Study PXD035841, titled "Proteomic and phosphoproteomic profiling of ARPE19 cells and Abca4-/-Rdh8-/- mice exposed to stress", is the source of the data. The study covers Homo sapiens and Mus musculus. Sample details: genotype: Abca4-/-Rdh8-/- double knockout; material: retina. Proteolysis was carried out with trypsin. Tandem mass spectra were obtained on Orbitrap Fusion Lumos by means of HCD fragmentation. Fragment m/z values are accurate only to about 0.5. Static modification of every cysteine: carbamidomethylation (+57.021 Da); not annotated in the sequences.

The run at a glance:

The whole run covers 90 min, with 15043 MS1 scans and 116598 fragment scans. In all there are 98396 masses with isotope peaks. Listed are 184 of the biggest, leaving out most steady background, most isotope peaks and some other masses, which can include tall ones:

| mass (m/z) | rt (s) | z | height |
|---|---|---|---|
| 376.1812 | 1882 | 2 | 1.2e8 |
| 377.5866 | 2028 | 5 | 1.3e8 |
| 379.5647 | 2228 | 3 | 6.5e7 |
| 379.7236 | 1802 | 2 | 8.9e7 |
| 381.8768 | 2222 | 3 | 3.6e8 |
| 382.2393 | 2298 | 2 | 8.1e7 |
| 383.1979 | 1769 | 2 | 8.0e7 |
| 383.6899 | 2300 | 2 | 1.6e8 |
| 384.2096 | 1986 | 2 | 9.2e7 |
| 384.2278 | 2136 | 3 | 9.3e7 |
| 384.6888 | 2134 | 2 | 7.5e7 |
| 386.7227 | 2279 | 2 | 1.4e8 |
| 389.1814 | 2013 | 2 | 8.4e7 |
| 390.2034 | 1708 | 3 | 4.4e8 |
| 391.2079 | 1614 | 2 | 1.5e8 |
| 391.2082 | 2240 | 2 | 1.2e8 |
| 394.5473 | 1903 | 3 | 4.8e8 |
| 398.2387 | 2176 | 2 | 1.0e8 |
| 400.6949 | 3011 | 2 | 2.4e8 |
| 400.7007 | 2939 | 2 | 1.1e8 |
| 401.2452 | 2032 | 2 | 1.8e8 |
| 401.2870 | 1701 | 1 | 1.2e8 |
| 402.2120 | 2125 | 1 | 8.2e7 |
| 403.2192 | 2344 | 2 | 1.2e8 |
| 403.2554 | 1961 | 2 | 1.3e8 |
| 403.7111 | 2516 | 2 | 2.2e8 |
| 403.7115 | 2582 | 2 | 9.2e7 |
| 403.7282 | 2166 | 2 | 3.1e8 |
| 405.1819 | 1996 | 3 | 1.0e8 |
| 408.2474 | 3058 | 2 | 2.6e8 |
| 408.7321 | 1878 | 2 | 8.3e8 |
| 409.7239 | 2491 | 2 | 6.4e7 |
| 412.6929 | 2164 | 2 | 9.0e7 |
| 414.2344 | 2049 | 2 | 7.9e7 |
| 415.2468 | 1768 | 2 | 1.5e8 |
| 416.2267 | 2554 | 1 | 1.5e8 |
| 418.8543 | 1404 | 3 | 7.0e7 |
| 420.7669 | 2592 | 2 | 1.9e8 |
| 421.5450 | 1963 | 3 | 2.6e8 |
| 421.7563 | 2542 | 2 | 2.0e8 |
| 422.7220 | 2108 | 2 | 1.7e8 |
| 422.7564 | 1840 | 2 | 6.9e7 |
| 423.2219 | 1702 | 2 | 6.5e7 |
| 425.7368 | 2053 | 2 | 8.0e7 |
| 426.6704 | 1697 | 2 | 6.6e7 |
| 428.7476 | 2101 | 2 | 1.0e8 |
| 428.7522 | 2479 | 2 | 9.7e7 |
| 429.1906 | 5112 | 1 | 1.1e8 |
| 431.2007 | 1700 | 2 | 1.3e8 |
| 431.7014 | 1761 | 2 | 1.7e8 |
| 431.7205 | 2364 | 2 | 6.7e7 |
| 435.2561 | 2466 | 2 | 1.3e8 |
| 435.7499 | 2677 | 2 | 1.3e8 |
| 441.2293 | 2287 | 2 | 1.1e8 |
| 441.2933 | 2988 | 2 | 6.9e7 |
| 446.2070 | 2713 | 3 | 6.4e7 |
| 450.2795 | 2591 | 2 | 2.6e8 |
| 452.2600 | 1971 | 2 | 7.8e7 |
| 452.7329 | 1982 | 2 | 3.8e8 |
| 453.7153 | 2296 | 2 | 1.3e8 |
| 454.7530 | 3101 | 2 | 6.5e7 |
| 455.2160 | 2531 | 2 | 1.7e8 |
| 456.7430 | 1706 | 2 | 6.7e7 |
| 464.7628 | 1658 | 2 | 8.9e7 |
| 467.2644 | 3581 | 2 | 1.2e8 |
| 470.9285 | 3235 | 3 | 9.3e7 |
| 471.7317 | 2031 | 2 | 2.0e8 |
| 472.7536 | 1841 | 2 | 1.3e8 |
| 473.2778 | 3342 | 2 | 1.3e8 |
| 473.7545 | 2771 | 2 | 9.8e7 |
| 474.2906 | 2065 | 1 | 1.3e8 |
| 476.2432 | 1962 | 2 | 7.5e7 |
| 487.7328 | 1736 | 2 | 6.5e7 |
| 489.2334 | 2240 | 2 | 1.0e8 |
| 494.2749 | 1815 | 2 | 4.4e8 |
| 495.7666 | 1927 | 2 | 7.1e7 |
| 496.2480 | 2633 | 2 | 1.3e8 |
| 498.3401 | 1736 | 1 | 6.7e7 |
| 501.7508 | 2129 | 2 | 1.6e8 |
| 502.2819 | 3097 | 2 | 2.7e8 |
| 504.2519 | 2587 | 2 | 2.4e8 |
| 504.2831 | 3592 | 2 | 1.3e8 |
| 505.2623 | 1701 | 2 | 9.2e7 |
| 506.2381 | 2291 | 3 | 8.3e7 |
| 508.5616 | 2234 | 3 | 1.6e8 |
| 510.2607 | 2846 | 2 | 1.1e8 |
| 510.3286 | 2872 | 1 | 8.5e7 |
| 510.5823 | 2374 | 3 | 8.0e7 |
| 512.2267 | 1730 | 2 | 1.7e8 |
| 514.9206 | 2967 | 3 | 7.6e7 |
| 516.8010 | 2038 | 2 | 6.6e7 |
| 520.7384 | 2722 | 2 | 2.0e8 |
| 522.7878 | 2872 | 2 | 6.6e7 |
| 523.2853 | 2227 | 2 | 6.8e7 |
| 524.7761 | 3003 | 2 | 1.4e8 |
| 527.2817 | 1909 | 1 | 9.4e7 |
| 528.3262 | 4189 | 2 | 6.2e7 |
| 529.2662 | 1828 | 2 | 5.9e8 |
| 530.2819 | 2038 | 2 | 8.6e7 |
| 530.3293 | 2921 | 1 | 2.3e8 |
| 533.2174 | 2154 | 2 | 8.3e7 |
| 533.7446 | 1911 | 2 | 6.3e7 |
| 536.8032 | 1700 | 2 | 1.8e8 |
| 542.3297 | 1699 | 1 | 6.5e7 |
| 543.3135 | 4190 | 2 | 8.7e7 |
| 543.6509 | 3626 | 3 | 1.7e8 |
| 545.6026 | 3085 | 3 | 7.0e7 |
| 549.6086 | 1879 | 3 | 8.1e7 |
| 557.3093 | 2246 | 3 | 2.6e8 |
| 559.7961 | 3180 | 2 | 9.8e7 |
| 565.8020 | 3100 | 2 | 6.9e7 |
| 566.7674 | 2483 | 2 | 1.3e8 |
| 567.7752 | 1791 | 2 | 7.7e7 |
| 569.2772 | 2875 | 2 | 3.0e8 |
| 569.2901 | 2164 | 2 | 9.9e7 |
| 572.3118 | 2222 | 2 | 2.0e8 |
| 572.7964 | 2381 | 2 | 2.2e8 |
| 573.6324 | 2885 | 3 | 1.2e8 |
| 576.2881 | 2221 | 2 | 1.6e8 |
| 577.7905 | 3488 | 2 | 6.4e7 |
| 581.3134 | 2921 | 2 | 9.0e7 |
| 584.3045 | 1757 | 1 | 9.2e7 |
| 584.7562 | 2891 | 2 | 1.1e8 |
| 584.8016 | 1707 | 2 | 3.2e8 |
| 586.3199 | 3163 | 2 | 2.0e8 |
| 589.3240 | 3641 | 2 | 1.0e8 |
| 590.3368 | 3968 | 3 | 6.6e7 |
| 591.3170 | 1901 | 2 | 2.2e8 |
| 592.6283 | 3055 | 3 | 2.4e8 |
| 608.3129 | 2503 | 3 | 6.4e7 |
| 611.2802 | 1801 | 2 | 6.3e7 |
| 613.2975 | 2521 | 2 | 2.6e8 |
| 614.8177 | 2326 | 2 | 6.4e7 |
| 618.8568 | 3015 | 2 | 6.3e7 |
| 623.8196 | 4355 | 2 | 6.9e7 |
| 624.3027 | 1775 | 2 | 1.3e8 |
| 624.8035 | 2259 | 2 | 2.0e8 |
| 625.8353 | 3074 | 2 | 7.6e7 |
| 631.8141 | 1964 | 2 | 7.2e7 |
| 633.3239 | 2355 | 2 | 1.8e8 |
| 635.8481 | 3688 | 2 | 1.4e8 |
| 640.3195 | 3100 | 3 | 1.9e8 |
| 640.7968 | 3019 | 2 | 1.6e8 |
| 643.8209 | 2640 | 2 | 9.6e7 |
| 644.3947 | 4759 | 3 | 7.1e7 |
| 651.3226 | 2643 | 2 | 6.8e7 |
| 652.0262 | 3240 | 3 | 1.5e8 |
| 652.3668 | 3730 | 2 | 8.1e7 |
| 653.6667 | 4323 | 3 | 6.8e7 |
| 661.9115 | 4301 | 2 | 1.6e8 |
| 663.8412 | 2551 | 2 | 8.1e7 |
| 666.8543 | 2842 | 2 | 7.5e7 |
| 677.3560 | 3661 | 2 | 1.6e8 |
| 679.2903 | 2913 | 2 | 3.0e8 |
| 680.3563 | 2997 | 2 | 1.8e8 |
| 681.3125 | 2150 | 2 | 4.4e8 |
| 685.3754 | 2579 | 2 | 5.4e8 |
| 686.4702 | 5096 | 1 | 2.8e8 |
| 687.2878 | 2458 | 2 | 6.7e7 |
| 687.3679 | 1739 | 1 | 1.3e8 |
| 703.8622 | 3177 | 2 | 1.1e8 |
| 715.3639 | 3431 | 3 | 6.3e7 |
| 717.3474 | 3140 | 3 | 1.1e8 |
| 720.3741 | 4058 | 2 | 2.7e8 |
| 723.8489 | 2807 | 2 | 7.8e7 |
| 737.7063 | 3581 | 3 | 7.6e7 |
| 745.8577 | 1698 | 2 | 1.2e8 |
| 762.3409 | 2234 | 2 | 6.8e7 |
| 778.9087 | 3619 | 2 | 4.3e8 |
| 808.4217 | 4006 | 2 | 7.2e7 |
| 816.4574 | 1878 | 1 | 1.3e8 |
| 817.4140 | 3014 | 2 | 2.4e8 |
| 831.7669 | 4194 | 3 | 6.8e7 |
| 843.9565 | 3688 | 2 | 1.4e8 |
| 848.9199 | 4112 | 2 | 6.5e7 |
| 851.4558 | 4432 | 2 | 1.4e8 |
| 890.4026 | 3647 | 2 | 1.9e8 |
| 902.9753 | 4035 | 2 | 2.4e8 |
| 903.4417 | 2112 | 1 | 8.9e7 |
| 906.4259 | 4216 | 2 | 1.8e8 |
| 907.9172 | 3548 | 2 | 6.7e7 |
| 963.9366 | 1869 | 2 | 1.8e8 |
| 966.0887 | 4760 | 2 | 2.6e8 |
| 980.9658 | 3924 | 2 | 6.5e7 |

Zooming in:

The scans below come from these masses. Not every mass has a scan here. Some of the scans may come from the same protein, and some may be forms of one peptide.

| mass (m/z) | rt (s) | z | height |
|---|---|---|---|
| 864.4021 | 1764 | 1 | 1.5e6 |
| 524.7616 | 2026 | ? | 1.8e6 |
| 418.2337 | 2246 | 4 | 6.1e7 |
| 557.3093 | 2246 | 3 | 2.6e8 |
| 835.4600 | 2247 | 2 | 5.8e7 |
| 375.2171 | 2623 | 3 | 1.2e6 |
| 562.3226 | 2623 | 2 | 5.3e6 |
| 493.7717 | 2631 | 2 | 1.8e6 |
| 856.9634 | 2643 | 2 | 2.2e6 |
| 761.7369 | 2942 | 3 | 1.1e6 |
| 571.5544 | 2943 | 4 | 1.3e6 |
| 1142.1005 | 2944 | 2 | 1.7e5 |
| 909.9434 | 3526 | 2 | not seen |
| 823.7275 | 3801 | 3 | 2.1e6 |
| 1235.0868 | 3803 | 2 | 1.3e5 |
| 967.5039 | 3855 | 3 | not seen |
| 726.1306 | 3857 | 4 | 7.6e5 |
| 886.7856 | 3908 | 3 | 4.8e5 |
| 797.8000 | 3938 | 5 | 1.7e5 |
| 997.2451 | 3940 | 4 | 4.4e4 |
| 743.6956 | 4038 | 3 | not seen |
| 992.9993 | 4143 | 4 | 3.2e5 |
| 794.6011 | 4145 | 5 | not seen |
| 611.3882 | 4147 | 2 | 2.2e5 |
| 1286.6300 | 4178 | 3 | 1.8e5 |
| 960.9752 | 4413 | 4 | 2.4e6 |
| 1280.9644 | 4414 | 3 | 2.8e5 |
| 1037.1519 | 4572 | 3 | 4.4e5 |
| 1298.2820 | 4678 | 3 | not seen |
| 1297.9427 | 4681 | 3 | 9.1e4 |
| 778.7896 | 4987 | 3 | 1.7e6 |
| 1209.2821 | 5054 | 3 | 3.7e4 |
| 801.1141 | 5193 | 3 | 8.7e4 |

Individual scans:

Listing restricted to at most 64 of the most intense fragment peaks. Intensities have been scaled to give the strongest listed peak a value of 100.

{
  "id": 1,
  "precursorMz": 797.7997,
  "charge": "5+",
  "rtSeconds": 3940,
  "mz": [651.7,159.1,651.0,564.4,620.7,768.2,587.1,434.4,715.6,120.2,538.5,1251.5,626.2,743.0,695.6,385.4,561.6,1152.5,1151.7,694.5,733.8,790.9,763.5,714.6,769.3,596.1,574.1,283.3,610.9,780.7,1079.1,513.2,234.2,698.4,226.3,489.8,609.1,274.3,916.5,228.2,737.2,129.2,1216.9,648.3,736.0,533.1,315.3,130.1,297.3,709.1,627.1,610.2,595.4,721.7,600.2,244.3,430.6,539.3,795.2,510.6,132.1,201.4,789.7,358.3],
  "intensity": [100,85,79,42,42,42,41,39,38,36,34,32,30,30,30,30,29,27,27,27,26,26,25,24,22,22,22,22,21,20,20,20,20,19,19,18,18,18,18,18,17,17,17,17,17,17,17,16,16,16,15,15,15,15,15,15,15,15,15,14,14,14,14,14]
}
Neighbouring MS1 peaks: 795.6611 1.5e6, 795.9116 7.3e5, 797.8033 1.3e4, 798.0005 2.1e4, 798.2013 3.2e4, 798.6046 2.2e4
Peptide call: KVQHAPPEMGPQPSAEASWQFFM[+15.9949]SDKPLNLSVSLSK
Estimated confidence: highly likely
Alternatives: none
Source protein: S-arrestin (Sag, P20443)
Annotated peaks: immonium W = 159.1, b12++ or y12++ = 651.0, b5+ = 564.4, y6+ = 620.7, b11++ = 587.1, y4+ = 434.4, immonium F = 120.2, b10++ = 538.5, y22++ = 1251.5, b14++ = 743.0, y7+ = 733.8, y2+ = 234.2, b2+ = 228.2

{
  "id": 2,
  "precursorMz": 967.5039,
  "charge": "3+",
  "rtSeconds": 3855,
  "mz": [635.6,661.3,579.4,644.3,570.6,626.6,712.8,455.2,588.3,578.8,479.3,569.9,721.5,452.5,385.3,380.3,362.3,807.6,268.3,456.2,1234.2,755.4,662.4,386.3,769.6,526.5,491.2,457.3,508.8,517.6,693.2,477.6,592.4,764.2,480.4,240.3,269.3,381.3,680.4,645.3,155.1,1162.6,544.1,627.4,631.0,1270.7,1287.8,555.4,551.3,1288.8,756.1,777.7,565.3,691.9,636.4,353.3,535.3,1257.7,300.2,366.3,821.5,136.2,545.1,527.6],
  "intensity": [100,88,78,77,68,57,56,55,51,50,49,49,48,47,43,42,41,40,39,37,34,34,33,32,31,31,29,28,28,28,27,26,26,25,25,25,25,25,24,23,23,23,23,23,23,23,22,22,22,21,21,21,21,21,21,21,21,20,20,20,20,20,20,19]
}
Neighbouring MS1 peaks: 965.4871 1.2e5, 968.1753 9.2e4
Peptide call: QVASHVGLHSASIPGILALDLCPSDTNK
Estimated confidence: highly likely
Alternatives: none
Source protein: Pre-mRNA-processing factor 19 (Prpf19, Q99KP6)
Annotated peaks: y6+ = 661.3, b13++ or y6-NH3+ = 644.3, b12++ = 588.3, b15++ = 721.5, y3+ = 362.3, y15++ = 807.6, y6+ isotope = 662.4, b10++ = 508.8, b14++ = 693.2, y10+ = 1162.6, b13-NH3+ or b25++ = 1270.7, b13+ = 1287.8, b13+ isotope = 1288.8, y7+ = 821.5

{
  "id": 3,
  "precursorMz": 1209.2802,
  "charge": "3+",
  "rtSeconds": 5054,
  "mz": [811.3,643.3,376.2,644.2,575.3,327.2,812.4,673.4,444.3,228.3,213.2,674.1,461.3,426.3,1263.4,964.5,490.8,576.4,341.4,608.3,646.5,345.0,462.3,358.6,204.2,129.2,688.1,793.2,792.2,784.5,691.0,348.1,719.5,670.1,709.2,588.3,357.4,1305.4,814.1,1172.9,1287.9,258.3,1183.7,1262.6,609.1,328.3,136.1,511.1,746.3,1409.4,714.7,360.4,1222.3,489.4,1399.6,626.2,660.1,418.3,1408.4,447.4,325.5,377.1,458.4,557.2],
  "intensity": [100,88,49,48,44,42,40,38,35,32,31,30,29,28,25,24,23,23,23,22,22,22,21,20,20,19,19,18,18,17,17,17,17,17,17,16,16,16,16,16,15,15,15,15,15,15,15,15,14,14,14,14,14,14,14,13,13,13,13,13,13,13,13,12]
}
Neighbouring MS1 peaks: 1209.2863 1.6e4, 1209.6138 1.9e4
Peptide call: KLGDNTYPFLLTFPDYLPCSVMLQPAPQDVGK at M+1
Estimated confidence: highly likely
Alternatives: none
Source protein: S-arrestin (Sag, P20443)
Annotated peaks: y8+ = 811.3, y6+ = 643.3, y6+ isotope = 644.2, b10++ = 575.3, y8+ isotope = 812.4, y2+ = 204.2, b7+ = 792.2, y15++ = 814.1, y11+ = 1183.7, b11+ = 1262.6, immonium Y = 136.1, b5-NH3+ = 511.1, y6-NH3+ = 626.2, y4+ = 418.3

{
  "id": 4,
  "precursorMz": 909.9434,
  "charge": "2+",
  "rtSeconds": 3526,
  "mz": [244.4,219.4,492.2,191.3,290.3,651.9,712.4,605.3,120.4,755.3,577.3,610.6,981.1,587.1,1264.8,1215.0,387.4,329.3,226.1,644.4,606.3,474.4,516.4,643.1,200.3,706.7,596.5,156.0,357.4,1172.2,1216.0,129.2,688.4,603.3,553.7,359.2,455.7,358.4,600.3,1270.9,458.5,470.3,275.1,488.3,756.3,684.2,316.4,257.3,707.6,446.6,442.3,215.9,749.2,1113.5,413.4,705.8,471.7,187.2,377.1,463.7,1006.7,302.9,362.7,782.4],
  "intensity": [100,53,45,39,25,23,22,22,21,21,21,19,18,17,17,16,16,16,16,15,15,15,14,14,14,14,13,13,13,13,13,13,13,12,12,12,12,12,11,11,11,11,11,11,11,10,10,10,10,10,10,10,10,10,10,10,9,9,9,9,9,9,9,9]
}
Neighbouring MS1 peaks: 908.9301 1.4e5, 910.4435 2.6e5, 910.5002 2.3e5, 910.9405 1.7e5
Peptide call: AFASDITDPEEDK[+43.0058]IPK
Estimated confidence: highly likely
Alternatives: none
Source protein: S-arrestin (Sag, P20443)
Annotated peaks: y2+ = 244.4, b2+ = 219.4, b5+ = 492.2, a2+ = 191.3, b3+ = 290.3, b6+ = 605.3, immonium F = 120.4, a6+ = 577.3, b5-H2O+ = 474.4, b7+ = 706.7, y3+ = 357.4, y1-H2O+ = 129.2, b7-H2O+ = 688.4, b4-H2O+ = 359.2, b4+ = 377.1

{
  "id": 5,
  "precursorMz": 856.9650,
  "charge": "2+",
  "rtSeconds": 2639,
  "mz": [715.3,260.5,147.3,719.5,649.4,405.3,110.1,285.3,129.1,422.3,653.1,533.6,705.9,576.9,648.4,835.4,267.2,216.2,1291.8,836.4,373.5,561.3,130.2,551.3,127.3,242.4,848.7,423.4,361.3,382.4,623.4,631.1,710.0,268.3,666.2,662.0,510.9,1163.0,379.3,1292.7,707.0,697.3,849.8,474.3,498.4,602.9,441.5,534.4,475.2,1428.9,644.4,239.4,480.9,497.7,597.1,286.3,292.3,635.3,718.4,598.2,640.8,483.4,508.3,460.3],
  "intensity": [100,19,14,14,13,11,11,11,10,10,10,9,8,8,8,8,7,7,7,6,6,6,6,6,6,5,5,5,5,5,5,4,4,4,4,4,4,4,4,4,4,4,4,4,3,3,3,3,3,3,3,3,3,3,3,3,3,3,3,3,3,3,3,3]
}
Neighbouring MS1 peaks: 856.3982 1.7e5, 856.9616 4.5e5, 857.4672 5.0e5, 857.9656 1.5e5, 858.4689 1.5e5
Peptide call: IK[+43.0058]HEDTNLASSTIIK
Estimated confidence: more likely than not
Alternatives: [+43.0058]-IKHEDTNLASSTIIK - less likely
The fragments leave the site open.
Source protein: S-arrestin (Sag, P20443)
Annotated peaks for the leading candidate: y13++ = 715.3, y2+ = 260.5, y1+ = 147.3, y7+ = 719.5, b5-NH3+ = 649.4, b3-NH3+ = 405.3, immonium H = 110.1, b2+ = 285.3, y1-H2O+ = 129.1, b3+ = 422.3, b9++ or b4-H2O+ = 533.6, y13-H2O++ = 705.9, b2-H2O+ = 267.2, y12+ = 1291.8, y3+ = 373.5, y5+ = 561.3, b4+ = 551.3, y2-H2O+ = 242.4, b5+ = 666.2, y12+ isotope = 1292.7, y4+ = 474.3, y13+ = 1428.9

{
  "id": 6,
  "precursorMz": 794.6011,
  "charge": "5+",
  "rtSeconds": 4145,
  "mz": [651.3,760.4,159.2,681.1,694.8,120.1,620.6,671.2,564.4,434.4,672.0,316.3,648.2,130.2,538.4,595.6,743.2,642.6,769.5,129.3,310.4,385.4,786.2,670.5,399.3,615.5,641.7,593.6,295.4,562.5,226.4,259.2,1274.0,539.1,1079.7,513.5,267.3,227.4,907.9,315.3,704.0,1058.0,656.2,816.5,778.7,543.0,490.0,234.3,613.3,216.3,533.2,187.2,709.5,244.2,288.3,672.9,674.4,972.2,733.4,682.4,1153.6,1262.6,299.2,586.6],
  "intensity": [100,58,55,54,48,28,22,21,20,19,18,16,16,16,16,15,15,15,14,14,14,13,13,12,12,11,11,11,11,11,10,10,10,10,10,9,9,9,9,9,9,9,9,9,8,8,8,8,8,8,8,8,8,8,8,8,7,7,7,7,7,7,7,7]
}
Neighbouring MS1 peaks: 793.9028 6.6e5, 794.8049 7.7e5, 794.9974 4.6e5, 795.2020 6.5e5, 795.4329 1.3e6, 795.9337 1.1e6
Against scan 1, this peptide measures about 15.99 Da lighter. The peaks in common include scan 1's b5+, b10++, b14++, y2+, y4+, y6+ and y7+.
Peptide call: KVQHAPPEMGPQPSAEASWQFFMSDKPLNLSVSLSK
Estimated confidence: highly likely
Alternatives: none
Source protein: S-arrestin (Sag, P20443)
Annotated peaks: b12++ or y12++ = 651.3, y14++ = 760.4, immonium W = 159.2, y13++ = 694.8, immonium F = 120.1, y6+ = 620.6, b5+ = 564.4, y4+ = 434.4, y1-NH3+ = 130.2, b10++ = 538.4, b14++ = 743.2, y11++ = 593.6, y5++ = 267.3, b15++ = 778.7, y2+ = 234.3, y2-H2O+ = 216.3, y7+ = 733.4

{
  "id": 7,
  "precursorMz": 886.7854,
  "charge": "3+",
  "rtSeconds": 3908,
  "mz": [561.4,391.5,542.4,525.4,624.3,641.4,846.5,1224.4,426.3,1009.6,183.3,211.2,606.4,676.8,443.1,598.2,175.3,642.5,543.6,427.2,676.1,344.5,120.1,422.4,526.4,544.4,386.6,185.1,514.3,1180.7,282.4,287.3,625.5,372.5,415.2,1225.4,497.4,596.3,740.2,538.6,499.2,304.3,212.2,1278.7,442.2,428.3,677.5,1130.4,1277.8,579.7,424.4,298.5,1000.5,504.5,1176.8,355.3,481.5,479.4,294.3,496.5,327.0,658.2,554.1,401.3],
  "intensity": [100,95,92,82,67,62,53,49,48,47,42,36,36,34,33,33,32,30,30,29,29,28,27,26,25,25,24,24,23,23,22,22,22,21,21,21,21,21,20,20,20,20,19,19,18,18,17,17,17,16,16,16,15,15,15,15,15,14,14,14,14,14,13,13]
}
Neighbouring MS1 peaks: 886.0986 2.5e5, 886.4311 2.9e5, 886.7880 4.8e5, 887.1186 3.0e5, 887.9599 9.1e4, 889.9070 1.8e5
Peptide call: VDK[+43.0058]GVVPLAGTDGETTTQGLDGLSER
Estimated confidence: about even
Alternatives: [+43.0058]-VDKGVVPLAGTDGETTTQGLDGLSER - less likely
The fragments leave the site open.
Source protein: Fructose-bisphosphate aldolase C (ALDOC, P09972, Homo sapiens)
Annotated peaks for the leading candidate: y5+ = 561.4, y3+ = 391.5, b5+ = 542.4, b5-NH3+ = 525.4, b6+ = 641.4, y8+ = 846.5, b8++ or b4-NH3+ = 426.3, y20++ = 1009.6, b4+ = 443.1, y1+ = 175.3, b6+ isotope = 642.5, b5-NH3+ isotope = 526.4, y2-NH3+ = 287.3, y10++ = 538.6, y2+ = 304.3, y12+ = 1277.8, y4+ = 504.5, y11+ = 1176.8

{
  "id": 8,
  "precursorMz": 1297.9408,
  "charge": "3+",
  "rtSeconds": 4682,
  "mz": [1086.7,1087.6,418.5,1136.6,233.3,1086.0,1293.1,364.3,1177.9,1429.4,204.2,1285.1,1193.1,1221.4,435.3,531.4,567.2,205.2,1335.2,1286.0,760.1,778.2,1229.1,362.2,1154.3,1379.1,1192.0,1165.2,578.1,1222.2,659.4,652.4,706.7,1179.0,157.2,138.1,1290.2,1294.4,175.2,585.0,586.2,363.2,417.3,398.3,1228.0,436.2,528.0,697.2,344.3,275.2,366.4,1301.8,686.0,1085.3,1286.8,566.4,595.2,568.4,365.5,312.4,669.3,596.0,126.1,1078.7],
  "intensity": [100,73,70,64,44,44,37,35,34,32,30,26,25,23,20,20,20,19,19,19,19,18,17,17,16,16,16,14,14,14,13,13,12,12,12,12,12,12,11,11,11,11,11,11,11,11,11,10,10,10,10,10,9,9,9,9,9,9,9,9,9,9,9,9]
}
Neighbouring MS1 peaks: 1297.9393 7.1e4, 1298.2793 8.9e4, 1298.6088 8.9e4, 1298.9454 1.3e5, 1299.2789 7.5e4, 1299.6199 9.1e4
Peptide call: TMMACGGSIQTSVNALVPDVLGHCQVFEETQIGGER
Estimated confidence: highly likely
Alternatives: none
Source protein: T-complex protein 1 subunit eta (Cct7, P80313)
Annotated peaks: y4+ = 418.5, b2+ = 233.3, y19++ = 1086.0, b3+ = 364.3, y23++ = 1285.1, b4+ = 435.3, y5+ = 531.4, y21++ = 1192.0, y6+ = 659.4, b6+ = 652.4, y1-H2O+ = 157.2, y1+ = 175.2, b4-H2O+ = 417.3, y22++ = 1228.0, y12++ = 697.2, y3-NH3+ = 344.3, b5+ = 595.2, b3+ isotope = 365.5

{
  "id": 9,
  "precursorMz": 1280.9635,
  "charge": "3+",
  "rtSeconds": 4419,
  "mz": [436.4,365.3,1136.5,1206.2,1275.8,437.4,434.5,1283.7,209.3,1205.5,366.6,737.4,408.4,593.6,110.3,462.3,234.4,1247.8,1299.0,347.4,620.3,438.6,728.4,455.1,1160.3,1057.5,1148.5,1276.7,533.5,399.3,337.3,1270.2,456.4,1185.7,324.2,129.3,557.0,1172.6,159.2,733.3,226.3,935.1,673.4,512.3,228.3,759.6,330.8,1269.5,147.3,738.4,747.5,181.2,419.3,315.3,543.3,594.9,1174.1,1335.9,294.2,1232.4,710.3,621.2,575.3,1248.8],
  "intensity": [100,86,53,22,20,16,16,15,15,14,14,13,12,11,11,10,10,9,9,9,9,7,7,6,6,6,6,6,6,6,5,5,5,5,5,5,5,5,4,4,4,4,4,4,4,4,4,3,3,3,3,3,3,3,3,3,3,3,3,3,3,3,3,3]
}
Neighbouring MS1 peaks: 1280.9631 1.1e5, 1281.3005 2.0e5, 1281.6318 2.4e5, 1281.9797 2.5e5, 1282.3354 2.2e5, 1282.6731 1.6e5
Against scan 6, this peptide measures about 128.10 Da lighter. Shared peaks include that scan's y2+, y4+, y6+ and y11++. Shifted by that mass: that scan's b5+ to 436.4 (b4+ here).
Peptide call: VQHAPPEMGPQPSAEASWQFFMSDKPLNLSVSLSK
Estimated confidence: highly likely
Alternatives: none
Source protein: S-arrestin (Sag, P20443)
Annotated peaks: b4+ = 436.4, b3+ = 365.3, b4+ isotope = 437.4, y4+ = 434.5, y33+++ = 1205.5, a4+ = 408.4, y11++ = 593.6, immonium H = 110.3, y2+ = 234.4, y3+ = 347.4, y6+ = 620.3, a3+ = 337.3, y11+ = 1185.7, y1-H2O+ = 129.3, b11+ = 1172.6, immonium W = 159.2, b2+ = 228.3, b7+ = 759.6, y1+ = 147.3, b4-NH3+ = 419.3, y6+ isotope = 621.2

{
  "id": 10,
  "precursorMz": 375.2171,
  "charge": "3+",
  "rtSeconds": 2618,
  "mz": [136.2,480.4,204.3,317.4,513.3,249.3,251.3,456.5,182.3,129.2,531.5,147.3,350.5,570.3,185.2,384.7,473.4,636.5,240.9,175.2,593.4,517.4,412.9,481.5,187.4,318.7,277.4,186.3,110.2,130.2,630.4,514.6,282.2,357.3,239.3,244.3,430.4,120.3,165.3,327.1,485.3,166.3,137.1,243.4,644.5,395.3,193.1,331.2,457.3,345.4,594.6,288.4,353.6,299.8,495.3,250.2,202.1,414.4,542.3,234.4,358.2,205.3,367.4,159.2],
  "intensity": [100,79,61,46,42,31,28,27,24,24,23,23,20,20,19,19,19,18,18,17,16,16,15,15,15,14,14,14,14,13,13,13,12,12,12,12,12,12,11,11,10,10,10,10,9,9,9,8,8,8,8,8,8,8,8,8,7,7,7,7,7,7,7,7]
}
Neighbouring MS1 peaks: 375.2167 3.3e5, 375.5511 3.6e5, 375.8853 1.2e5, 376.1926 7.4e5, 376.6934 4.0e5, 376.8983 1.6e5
Peptide call: DKSVTIYLGK
Estimated confidence: almost certain
Alternatives: none
Source protein: S-arrestin (Sag, P20443)
Annotated peaks: immonium Y = 136.2, y4+ = 480.4, y2+ = 204.3, y3+ = 317.4, y1-H2O+ = 129.2, b5+ = 531.5, y1+ = 147.3, y5+ = 593.4, y4+ isotope = 481.5, b2+ = 244.3, b4+ = 430.4, b6+ = 644.5, b3+ = 331.2, y5+ isotope = 594.6, y3++ = 159.2

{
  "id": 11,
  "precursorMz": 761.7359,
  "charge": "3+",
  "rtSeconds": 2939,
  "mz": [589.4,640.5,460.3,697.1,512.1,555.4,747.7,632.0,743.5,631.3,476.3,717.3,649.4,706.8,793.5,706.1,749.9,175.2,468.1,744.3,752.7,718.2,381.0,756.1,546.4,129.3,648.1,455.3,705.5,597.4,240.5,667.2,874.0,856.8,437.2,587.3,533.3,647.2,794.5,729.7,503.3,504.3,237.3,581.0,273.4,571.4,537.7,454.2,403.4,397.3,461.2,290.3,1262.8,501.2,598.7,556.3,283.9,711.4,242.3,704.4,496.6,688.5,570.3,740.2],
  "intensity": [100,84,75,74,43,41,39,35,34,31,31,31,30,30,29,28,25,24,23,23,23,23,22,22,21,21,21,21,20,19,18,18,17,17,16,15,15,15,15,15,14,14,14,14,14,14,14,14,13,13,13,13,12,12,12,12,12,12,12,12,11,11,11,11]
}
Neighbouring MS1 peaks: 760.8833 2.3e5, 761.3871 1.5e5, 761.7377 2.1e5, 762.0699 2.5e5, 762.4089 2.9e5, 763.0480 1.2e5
Peptide call: IKHEDTNLASSTIIK[+43.0058]EGIDR
Estimated confidence: highly likely
Alternatives: none
Source protein: S-arrestin (Sag, P20443)
Annotated peaks: y5+ = 589.4, b12-H2O++ = 640.5, y4+ = 460.3, b13-H2O++ = 697.1, b9++ = 512.1, b10++ = 555.4, y6-NH3+ = 743.5, y11++ = 631.3, b8++ = 476.3, b12++ = 649.4, b13++ = 706.1, y1+ = 175.2, y6++ = 381.0, parent-H2O+++ = 756.1, b10-H2O++ = 546.4, y12++ = 667.2, y5-H2O+ = 571.4, y3+ = 403.4, y4+ isotope = 461.2, y2+ = 290.3, b2+ = 242.3

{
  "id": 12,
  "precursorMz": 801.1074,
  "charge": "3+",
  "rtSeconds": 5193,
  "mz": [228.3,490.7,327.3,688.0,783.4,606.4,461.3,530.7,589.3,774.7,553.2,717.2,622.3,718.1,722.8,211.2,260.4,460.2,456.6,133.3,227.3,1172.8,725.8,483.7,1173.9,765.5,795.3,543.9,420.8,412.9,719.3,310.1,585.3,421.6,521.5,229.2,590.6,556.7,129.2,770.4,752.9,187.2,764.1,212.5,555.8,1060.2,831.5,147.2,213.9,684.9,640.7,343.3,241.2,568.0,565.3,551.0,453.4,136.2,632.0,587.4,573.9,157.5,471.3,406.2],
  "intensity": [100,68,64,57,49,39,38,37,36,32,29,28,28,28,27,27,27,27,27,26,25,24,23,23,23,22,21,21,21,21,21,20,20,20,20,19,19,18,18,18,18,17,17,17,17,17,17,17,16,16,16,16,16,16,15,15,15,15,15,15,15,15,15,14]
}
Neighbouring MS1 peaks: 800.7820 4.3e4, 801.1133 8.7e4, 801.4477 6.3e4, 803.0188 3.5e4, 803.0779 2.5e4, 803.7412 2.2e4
Peptide call: VQVYPPVGAMSVLTQLQ[+0.9840]ESLLK
Estimated confidence: highly likely
Alternatives: VQVYPPVGAMSVLTQ[+0.9840]LQESLLK - less likely
The fragments leave the site open.
Source protein: S-arrestin (Sag, P20443)
Annotated peaks for the leading candidate: b2+ = 228.3, b3+ = 327.3, b7+ = 783.4, y5+ = 589.3, b2-NH3+ = 211.2, y2+ = 260.4, b7-H2O+ = 765.5, parent-H2O+++ = 795.3, y1-H2O+ = 129.2, y7+ = 831.5, y1+ = 147.2, b11++ = 565.3, immonium Y = 136.2, b5+ = 587.4

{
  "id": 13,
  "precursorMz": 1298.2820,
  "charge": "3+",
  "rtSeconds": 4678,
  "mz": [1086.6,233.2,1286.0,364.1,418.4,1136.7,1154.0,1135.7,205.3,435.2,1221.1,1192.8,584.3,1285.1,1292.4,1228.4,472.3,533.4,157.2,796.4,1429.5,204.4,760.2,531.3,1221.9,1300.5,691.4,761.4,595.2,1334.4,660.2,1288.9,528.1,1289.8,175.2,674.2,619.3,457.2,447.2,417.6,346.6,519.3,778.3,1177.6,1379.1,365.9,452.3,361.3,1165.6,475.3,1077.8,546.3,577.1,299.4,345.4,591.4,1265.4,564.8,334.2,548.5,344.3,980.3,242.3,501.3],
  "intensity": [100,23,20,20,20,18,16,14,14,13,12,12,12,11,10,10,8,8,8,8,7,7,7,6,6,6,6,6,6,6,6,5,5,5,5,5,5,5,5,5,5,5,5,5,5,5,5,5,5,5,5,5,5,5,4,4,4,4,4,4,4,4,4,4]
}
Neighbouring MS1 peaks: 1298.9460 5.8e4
Relative to scan 8, this peptide measures about 1.02 Da heavier. Shared peaks include that scan's b3+, b4+, b5+, y1+, y4+, y5+, y22++ and y23++.
Peptide call: TMMACGGSIQTSVNALVPDVLGHCQVFEETQ[+0.9840]IGGER
Estimated confidence: about even
Alternatives: TMMACGGSIQTSVNALVPDVLGHCQ[+0.9840]VFEETQIGGER - less likely
The fragments leave the site open.
Source protein: T-complex protein 1 subunit eta (Cct7, P80313), if the peptide is right
Annotated peaks for the leading candidate: y19++ = 1086.6, b2+ = 233.2, b3+ = 364.1, y4+ = 418.4, y32+++ = 1154.0, a2+ = 205.3, b4+ = 435.2, y34+++ = 1221.1, y21++ = 1192.8, y23++ = 1285.1, parent-H2O+++ = 1292.4, y22++ = 1228.4, y1-H2O+ = 157.2, b8+ = 796.4, y5+ = 531.3, b5+ = 595.2, y1+ = 175.2, b8-H2O+ = 778.3, y3+ = 361.3, y3-NH3+ = 344.3

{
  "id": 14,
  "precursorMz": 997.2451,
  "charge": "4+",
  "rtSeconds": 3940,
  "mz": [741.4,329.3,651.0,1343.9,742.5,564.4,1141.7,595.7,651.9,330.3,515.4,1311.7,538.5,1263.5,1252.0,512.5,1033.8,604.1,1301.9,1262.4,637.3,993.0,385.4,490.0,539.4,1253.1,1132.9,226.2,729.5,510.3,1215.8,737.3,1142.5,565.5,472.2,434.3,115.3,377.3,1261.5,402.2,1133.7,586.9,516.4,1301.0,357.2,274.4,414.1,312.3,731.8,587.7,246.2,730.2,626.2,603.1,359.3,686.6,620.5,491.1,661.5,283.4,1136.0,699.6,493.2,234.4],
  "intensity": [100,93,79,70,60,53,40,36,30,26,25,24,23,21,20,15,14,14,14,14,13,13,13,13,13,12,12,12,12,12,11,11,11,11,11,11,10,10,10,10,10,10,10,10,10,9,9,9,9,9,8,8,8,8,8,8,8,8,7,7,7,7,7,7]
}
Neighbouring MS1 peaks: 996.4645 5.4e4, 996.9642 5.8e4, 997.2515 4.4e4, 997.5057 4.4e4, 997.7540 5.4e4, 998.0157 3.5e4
Peptide call: KVQHAPPEMGPQPSAEASWQFFM[+15.9949]SDKPLNLSVSLSK at M+1
Estimated confidence: less likely
Alternatives: KVQHAPPEMGPQPSAEASWQFFM[+15.9949]SDKPLN[+0.9840]LSVSLSK - less likely; KVQHAPPEMGPQPSAEASWQ[+0.9840]FFM[+15.9949]SDKPLNLSVSLSK - less likely
Source protein: S-arrestin (Sag, P20443), if the peptide is right
Annotated peaks for the leading candidate: b7-NH3+ = 741.4, y3-H2O+ = 329.3, b12++ or y12++ = 651.0, b7-NH3+ isotope = 742.5, b5+ = 564.4, b10++ = 538.5, y28+++ = 1033.8, y21++ = 1215.8, b5+ isotope = 565.5, y4+ = 434.3, b11++ = 586.9, y6+ = 620.5, b6+ = 661.5, b13++ = 699.6, b4+ = 493.2, y2+ = 234.4

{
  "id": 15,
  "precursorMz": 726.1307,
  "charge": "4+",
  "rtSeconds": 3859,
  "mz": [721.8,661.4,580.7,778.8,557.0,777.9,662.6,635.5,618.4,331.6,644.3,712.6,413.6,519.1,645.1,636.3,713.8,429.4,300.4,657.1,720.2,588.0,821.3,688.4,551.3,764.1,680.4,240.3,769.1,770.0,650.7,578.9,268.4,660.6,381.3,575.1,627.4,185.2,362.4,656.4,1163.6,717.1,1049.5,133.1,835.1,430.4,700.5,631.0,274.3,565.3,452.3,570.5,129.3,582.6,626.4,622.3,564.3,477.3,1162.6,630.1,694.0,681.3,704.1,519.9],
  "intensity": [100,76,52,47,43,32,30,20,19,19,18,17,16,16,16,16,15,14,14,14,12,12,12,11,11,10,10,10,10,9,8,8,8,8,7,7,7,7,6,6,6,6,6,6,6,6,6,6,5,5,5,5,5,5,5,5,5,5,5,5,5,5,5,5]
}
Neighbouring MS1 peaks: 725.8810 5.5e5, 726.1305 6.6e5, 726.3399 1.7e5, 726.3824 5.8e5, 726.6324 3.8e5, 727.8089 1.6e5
Peptide call: QVASHVGLHSASIPGILALDLCPSDTNK at M+1
Estimated confidence: highly likely
Alternatives: Q[+0.9840]VASHVGLHSASIPGILALDLCPSDTNK - less likely
The extra dalton could be deamidation or an isotope peak.
Source protein: Pre-mRNA-processing factor 19 (Prpf19, Q99KP6)
Annotated peaks for the leading candidate: y6+ = 661.4, b18+++ = 580.7, b17+++ = 557.0, b16++ = 777.9, y6-NH3+ or b13++ = 644.3, b15-H2O++ = 712.6, b16+++ = 519.1, b12++ = 588.0, y7+ = 821.3, b16-H2O++ = 769.1, y3+ = 362.4, y9+ = 1049.5, b6+ = 622.3, y5+ = 564.3, y4+ = 477.3, y10+ = 1162.6

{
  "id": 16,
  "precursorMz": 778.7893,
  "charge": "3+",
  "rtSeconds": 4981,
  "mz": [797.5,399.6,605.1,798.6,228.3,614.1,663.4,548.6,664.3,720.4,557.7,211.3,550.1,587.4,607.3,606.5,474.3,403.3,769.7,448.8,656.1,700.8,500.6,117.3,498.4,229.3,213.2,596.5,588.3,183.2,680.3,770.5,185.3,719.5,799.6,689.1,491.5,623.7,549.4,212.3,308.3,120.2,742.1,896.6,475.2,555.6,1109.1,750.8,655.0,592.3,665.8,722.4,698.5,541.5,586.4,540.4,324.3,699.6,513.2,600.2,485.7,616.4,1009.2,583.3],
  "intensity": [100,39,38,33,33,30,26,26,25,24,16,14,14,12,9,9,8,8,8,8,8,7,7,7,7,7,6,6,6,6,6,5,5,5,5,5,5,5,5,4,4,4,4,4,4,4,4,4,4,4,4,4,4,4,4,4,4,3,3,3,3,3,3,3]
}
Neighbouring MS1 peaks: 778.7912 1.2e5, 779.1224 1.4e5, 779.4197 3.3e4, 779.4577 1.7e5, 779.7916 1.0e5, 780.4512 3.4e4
Peptide call: VQPNSTLTK[+43.0058]TLVLVPLLANNR
Estimated confidence: more likely than not
Alternatives: none
Source protein: S-arrestin (Sag, P20443), if the peptide is right
Annotated peaks: y7+ = 797.5, y7++ = 399.6, b11-H2O++ = 605.1, y7+ isotope = 798.6, b2+ = 228.3, b11++ = 614.1, b12++ = 663.4, b10-H2O++ = 548.6, b13++ = 720.4, b10++ = 557.7, b2-NH3+ or b4-H2O++ = 211.3, y5+ = 587.4, y4+ = 474.3, y3+ = 403.3, b14++ = 769.7, y5+ isotope = 588.3, b3-NH3+ = 308.3

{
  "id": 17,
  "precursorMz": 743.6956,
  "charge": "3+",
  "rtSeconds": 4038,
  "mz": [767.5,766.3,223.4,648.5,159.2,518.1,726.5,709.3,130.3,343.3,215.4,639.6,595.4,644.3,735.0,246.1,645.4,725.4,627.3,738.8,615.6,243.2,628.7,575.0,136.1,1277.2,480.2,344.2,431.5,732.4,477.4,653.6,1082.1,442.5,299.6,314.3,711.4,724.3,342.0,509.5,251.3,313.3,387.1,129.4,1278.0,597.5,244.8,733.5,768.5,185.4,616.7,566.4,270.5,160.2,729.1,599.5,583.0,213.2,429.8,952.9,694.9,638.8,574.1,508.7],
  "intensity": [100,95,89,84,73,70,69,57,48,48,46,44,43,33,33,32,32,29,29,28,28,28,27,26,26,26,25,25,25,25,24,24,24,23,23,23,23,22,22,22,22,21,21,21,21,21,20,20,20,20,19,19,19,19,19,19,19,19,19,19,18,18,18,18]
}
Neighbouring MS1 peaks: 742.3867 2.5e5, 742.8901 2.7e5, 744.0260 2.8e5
Peptide call: no peptide assigned

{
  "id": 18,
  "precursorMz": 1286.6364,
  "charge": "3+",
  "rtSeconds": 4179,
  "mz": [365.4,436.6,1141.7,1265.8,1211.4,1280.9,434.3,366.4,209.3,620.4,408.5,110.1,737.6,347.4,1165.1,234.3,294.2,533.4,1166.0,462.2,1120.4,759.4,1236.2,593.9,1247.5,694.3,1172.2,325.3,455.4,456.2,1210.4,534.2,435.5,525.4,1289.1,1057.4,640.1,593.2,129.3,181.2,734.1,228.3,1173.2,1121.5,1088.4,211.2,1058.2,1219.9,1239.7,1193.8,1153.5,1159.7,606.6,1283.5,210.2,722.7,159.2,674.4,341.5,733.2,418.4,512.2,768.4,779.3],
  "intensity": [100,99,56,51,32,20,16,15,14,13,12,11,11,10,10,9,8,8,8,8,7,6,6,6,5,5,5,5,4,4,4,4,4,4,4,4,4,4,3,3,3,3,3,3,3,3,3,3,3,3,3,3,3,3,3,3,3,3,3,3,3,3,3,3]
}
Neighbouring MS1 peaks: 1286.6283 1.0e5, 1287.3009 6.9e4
Peptide call: VQHAPPEMGPQPSAEASWQFFM[+15.9949]SDKPLNLSVSLSK at M+1
Estimated confidence: more likely than not
Alternatives: VQHAPPEM[+15.9949]GPQPSAEASWQFFMSDKPLNLSVSLSK at M+1 - less likely
The fragments leave the site open.
Source protein: S-arrestin (Sag, P20443)
Annotated peaks for the leading candidate: b3+ = 365.4, b4+ = 436.6, y31+++ = 1141.7, y4+ = 434.3, b3+ isotope = 366.4, y6+ = 620.4, immonium H = 110.1, y3+ = 347.4, y32+++ or b32-H2O+++ = 1165.1, y2+ = 234.3, b7+ = 759.4, b2+ = 228.3, b2-NH3+ = 211.2, immonium W = 159.2, b4-H2O+ = 418.4

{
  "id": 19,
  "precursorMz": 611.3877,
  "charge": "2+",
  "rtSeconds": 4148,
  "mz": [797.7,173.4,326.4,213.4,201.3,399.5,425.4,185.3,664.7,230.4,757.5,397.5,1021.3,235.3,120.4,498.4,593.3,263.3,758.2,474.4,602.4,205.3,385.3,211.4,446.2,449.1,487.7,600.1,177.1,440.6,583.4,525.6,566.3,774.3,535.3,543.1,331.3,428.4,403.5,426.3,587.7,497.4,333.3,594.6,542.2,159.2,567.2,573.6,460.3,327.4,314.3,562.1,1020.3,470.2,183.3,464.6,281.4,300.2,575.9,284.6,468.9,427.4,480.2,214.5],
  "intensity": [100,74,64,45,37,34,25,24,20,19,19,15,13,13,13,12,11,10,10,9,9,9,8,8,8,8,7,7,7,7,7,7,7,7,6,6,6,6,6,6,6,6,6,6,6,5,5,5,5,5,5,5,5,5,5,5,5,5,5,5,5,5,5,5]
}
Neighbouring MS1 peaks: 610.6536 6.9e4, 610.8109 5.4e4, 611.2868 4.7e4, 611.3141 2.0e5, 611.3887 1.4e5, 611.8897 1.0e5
Peptide call: LVLVPLLANNR
Estimated confidence: almost certain
Alternatives: none
Source protein: S-arrestin (Sag, P20443)
Annotated peaks: y7+ = 797.7, b3+ = 326.4, b2+ = 213.4, y7++ = 399.5, b4+ = 425.4, a2+ = 185.3, a4+ = 397.5, y4+ = 474.4, parent-H2O++ = 602.4, y3-H2O+ = 385.3, y3+ = 403.5, b4+ isotope = 426.3

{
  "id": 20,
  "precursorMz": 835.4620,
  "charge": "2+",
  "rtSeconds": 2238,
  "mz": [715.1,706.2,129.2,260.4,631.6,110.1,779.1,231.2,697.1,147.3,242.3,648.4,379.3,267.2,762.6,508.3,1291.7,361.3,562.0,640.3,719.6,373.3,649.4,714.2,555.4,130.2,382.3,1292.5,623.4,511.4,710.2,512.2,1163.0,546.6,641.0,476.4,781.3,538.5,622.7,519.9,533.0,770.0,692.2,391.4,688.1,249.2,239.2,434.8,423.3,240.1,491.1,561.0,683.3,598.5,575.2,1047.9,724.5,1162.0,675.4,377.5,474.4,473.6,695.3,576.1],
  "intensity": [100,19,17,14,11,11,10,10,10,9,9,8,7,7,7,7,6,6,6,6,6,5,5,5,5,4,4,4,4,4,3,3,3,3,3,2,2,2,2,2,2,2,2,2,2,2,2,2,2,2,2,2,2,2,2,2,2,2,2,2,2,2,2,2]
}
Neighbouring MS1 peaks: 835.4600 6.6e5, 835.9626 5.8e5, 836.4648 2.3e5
Peptide call: IKHEDTNLASSTIIK
Estimated confidence: almost certain
Alternatives: none
Source protein: S-arrestin (Sag, P20443)
Annotated peaks: y13++ = 715.1, b13++ or y13-H2O++ = 706.2, y1-H2O+ = 129.2, y2+ = 260.4, immonium H = 110.1, y14++ = 779.1, b13-H2O++ = 697.1, y1+ = 147.3, b2+ = 242.3, y6+ = 648.4, b3+ = 379.3, b4+ = 508.3, y12+ = 1291.7, b3-H2O+ = 361.3, y3+ = 373.3, b10++ = 555.4, b5+ = 623.4, y14-H2O++ = 770.0, y4+ = 474.4

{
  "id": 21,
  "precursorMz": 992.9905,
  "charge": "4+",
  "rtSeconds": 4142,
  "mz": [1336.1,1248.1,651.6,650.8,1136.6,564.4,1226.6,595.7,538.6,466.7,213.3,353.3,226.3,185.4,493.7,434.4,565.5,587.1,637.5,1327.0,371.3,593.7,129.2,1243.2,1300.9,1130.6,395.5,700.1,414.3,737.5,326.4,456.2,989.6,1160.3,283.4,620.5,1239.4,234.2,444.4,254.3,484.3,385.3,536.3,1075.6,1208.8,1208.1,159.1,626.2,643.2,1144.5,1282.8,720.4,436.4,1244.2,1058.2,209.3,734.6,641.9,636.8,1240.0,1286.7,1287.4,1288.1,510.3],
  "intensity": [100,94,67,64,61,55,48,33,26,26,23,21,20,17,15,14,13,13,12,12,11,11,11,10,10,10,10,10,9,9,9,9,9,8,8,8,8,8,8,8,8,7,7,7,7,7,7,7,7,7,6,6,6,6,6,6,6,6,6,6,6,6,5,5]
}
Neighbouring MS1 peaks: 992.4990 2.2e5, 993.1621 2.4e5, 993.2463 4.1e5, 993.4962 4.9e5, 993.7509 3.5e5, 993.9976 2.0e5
The same neutral mass as scan 6, at another charge and at about the same time. Shared peaks include that scan's b5+, b10++, y2+, y4+, y6+ and y11++.
Peptide call: KVQHAPPEMGPQPSAEASWQFFMSDKPLNLSVSLSK
Estimated confidence: highly likely
Alternatives: none
Source protein: S-arrestin (Sag, P20443)
Annotated peaks: y34+++ = 1248.1, b12++ or y12++ = 650.8, b5+ = 564.4, b10++ = 538.6, y4+ = 434.4, b5+ isotope = 565.5, b11++ = 587.1, y11++ = 593.7, y1-H2O+ = 129.2, y22++ = 1243.2, y12+ = 1300.9, y6+ = 620.5, y2+ = 234.2, b8++ = 444.4, b10+ = 1075.6, immonium W = 159.1, y23++ = 1286.7

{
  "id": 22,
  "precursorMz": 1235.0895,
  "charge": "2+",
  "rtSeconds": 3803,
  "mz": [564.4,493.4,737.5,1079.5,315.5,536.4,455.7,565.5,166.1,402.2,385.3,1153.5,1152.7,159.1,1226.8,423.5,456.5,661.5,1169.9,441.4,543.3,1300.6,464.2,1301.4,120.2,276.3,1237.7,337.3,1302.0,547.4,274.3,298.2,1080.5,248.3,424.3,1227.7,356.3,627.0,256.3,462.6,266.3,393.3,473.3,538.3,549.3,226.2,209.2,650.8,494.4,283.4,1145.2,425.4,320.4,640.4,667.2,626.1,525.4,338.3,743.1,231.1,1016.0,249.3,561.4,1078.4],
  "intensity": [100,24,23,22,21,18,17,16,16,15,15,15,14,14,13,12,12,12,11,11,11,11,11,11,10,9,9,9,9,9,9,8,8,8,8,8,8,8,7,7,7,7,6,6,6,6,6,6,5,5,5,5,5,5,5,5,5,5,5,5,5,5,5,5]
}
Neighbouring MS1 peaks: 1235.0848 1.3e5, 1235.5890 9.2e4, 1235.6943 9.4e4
Peptide call: KVQHAPPEMGPQPSAEASWQFF
Estimated confidence: highly likely
Alternatives: none
Source protein: S-arrestin (Sag, P20443)
Annotated peaks: b5+ = 564.4, b4+ = 493.4, a5+ = 536.4, b5+ isotope = 565.5, y1+ = 166.1, y10-NH3+ or b21++ = 1152.7, immonium W = 159.1, y3-H2O+ = 423.5, b6+ = 661.5, y3+ = 441.4, b12+ = 1300.6, immonium F = 120.2, b5-NH3+ = 547.4, b3+ = 356.3, b4+ isotope = 494.4

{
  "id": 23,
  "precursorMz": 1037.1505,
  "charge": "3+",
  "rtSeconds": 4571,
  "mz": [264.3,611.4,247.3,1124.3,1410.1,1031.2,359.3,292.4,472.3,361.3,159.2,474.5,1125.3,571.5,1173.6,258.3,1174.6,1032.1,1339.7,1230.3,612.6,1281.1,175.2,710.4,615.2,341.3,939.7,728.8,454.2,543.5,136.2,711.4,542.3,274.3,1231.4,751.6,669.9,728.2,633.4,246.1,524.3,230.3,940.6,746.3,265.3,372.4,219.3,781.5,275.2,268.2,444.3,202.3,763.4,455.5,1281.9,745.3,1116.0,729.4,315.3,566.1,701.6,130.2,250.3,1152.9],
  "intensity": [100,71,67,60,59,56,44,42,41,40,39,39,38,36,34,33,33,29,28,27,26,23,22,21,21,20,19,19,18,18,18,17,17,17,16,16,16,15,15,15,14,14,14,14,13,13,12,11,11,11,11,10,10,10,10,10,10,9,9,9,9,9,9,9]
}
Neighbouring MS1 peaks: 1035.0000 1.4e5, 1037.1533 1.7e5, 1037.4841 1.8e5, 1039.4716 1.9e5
Peptide call: QYPCTLVGTWNTWYGEQ[+0.9840]DQAVHLWR
Estimated confidence: less likely
Alternatives: QYPCTLVGTWNTWYGEQDQAVHLWR at M+1 - less likely; QYPCTLVGTWNTWYGEQDQ[+0.9840]AVHLWR - less likely; QYPCTLVGTWN[+0.9840]TWYGEQDQAVHLWR - less likely
Source protein: Protein NipSnap homolog 2 (Nipsnap2, O55126)
Annotated peaks for the leading candidate: a2+ = 264.3, y4+ = 611.4, y23++ = 1410.1, parent-H2O+++ = 1031.2, b2+ = 292.4, y2+ = 361.3, immonium W = 159.2, y3+ = 474.5, y11+ = 1339.7, y4+ isotope = 612.6, y21++ = 1281.1, y1+ = 175.2, y5+ = 710.4, immonium Y = 136.2, b2-H2O+ = 274.3, b5-NH3+ = 633.4, y6+ = 781.5, b6+ = 763.4

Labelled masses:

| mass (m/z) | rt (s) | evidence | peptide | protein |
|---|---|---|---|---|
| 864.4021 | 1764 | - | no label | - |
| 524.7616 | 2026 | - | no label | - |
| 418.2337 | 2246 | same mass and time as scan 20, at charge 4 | IKHEDTNLASSTIIK | Sag |
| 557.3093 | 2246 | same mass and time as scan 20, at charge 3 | IKHEDTNLASSTIIK | Sag |
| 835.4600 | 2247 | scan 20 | IKHEDTNLASSTIIK | Sag |
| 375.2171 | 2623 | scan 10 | DKSVTIYLGK | Sag |
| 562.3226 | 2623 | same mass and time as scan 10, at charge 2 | DKSVTIYLGK | Sag |
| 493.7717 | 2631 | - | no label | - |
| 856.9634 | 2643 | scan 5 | IK[+43.0058]HEDTNLASSTIIK (site uncertain) | Sag |
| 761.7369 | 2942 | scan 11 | IKHEDTNLASSTIIK[+43.0058]EGIDR | Sag |
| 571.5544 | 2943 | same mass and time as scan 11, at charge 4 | IKHEDTNLASSTIIK[+43.0058]EGIDR | Sag |
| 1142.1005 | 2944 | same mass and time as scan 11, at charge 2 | IKHEDTNLASSTIIK[+43.0058]EGIDR | Sag |
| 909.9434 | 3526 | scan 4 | AFASDITDPEEDK[+43.0058]IPK | Sag |
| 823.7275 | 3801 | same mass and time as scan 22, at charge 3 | KVQHAPPEMGPQPSAEASWQFF | Sag |
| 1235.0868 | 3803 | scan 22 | KVQHAPPEMGPQPSAEASWQFF | Sag |
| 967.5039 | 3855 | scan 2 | QVASHVGLHSASIPGILALDLCPSDTNK | Prpf19 |
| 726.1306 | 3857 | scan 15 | QVASHVGLHSASIPGILALDLCPSDTNK at M+1 | Prpf19 |
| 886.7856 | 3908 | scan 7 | VDK[+43.0058]GVVPLAGTDGETTTQGLDGLSER (site uncertain) | ALDOC |
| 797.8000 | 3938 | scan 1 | KVQHAPPEMGPQPSAEASWQFFM[+15.9949]SDKPLNLSVSLSK | Sag |
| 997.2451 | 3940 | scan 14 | KVQHAPPEMGPQPSAEASWQFFM[+15.9949]SDKPLNLSVSLSK at M+1 (only a guess) | Sag, if the peptide is right |
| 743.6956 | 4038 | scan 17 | no label | - |
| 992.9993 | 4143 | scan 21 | KVQHAPPEMGPQPSAEASWQFFMSDKPLNLSVSLSK | Sag |
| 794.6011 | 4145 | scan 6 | KVQHAPPEMGPQPSAEASWQFFMSDKPLNLSVSLSK | Sag |
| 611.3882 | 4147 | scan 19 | LVLVPLLANNR | Sag |
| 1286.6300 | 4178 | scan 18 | VQHAPPEMGPQPSAEASWQFFM[+15.9949]SDKPLNLSVSLSK at M+1 (site uncertain) | Sag |
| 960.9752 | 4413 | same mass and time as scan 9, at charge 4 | VQHAPPEMGPQPSAEASWQFFMSDKPLNLSVSLSK | Sag |
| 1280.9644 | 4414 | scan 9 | VQHAPPEMGPQPSAEASWQFFMSDKPLNLSVSLSK | Sag |
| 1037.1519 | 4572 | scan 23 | QYPCTLVGTWNTWYGEQ[+0.9840]DQAVHLWR (modification uncertain) | Nipsnap2 |
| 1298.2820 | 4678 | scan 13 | TMMACGGSIQTSVNALVPDVLGHCQVFEETQ[+0.9840]IGGER (uncertain) | Cct7, if the peptide is right |
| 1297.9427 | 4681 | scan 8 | TMMACGGSIQTSVNALVPDVLGHCQVFEETQIGGER | Cct7 |
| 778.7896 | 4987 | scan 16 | VQPNSTLTK[+43.0058]TLVLVPLLANNR (uncertain) | Sag, if the peptide is right |
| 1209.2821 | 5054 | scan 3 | KLGDNTYPFLLTFPDYLPCSVMLQPAPQDVGK at M+1 | Sag |
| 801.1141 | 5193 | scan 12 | VQVYPPVGAMSVLTQLQ[+0.9840]ESLLK (site uncertain) | Sag |

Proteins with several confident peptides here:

- Scans 1, 3, 4, 5, 6, 9, 10, 11, 12, 18, 19, 20, 21 and 22: 10 peptides of S-arrestin (Sag, P20443). These scans cover residues 20-29, 89-142, 152-167, 177-212, 279-289 and 300-319 of its 403 residues. Scans 14 and 16 may belong here too.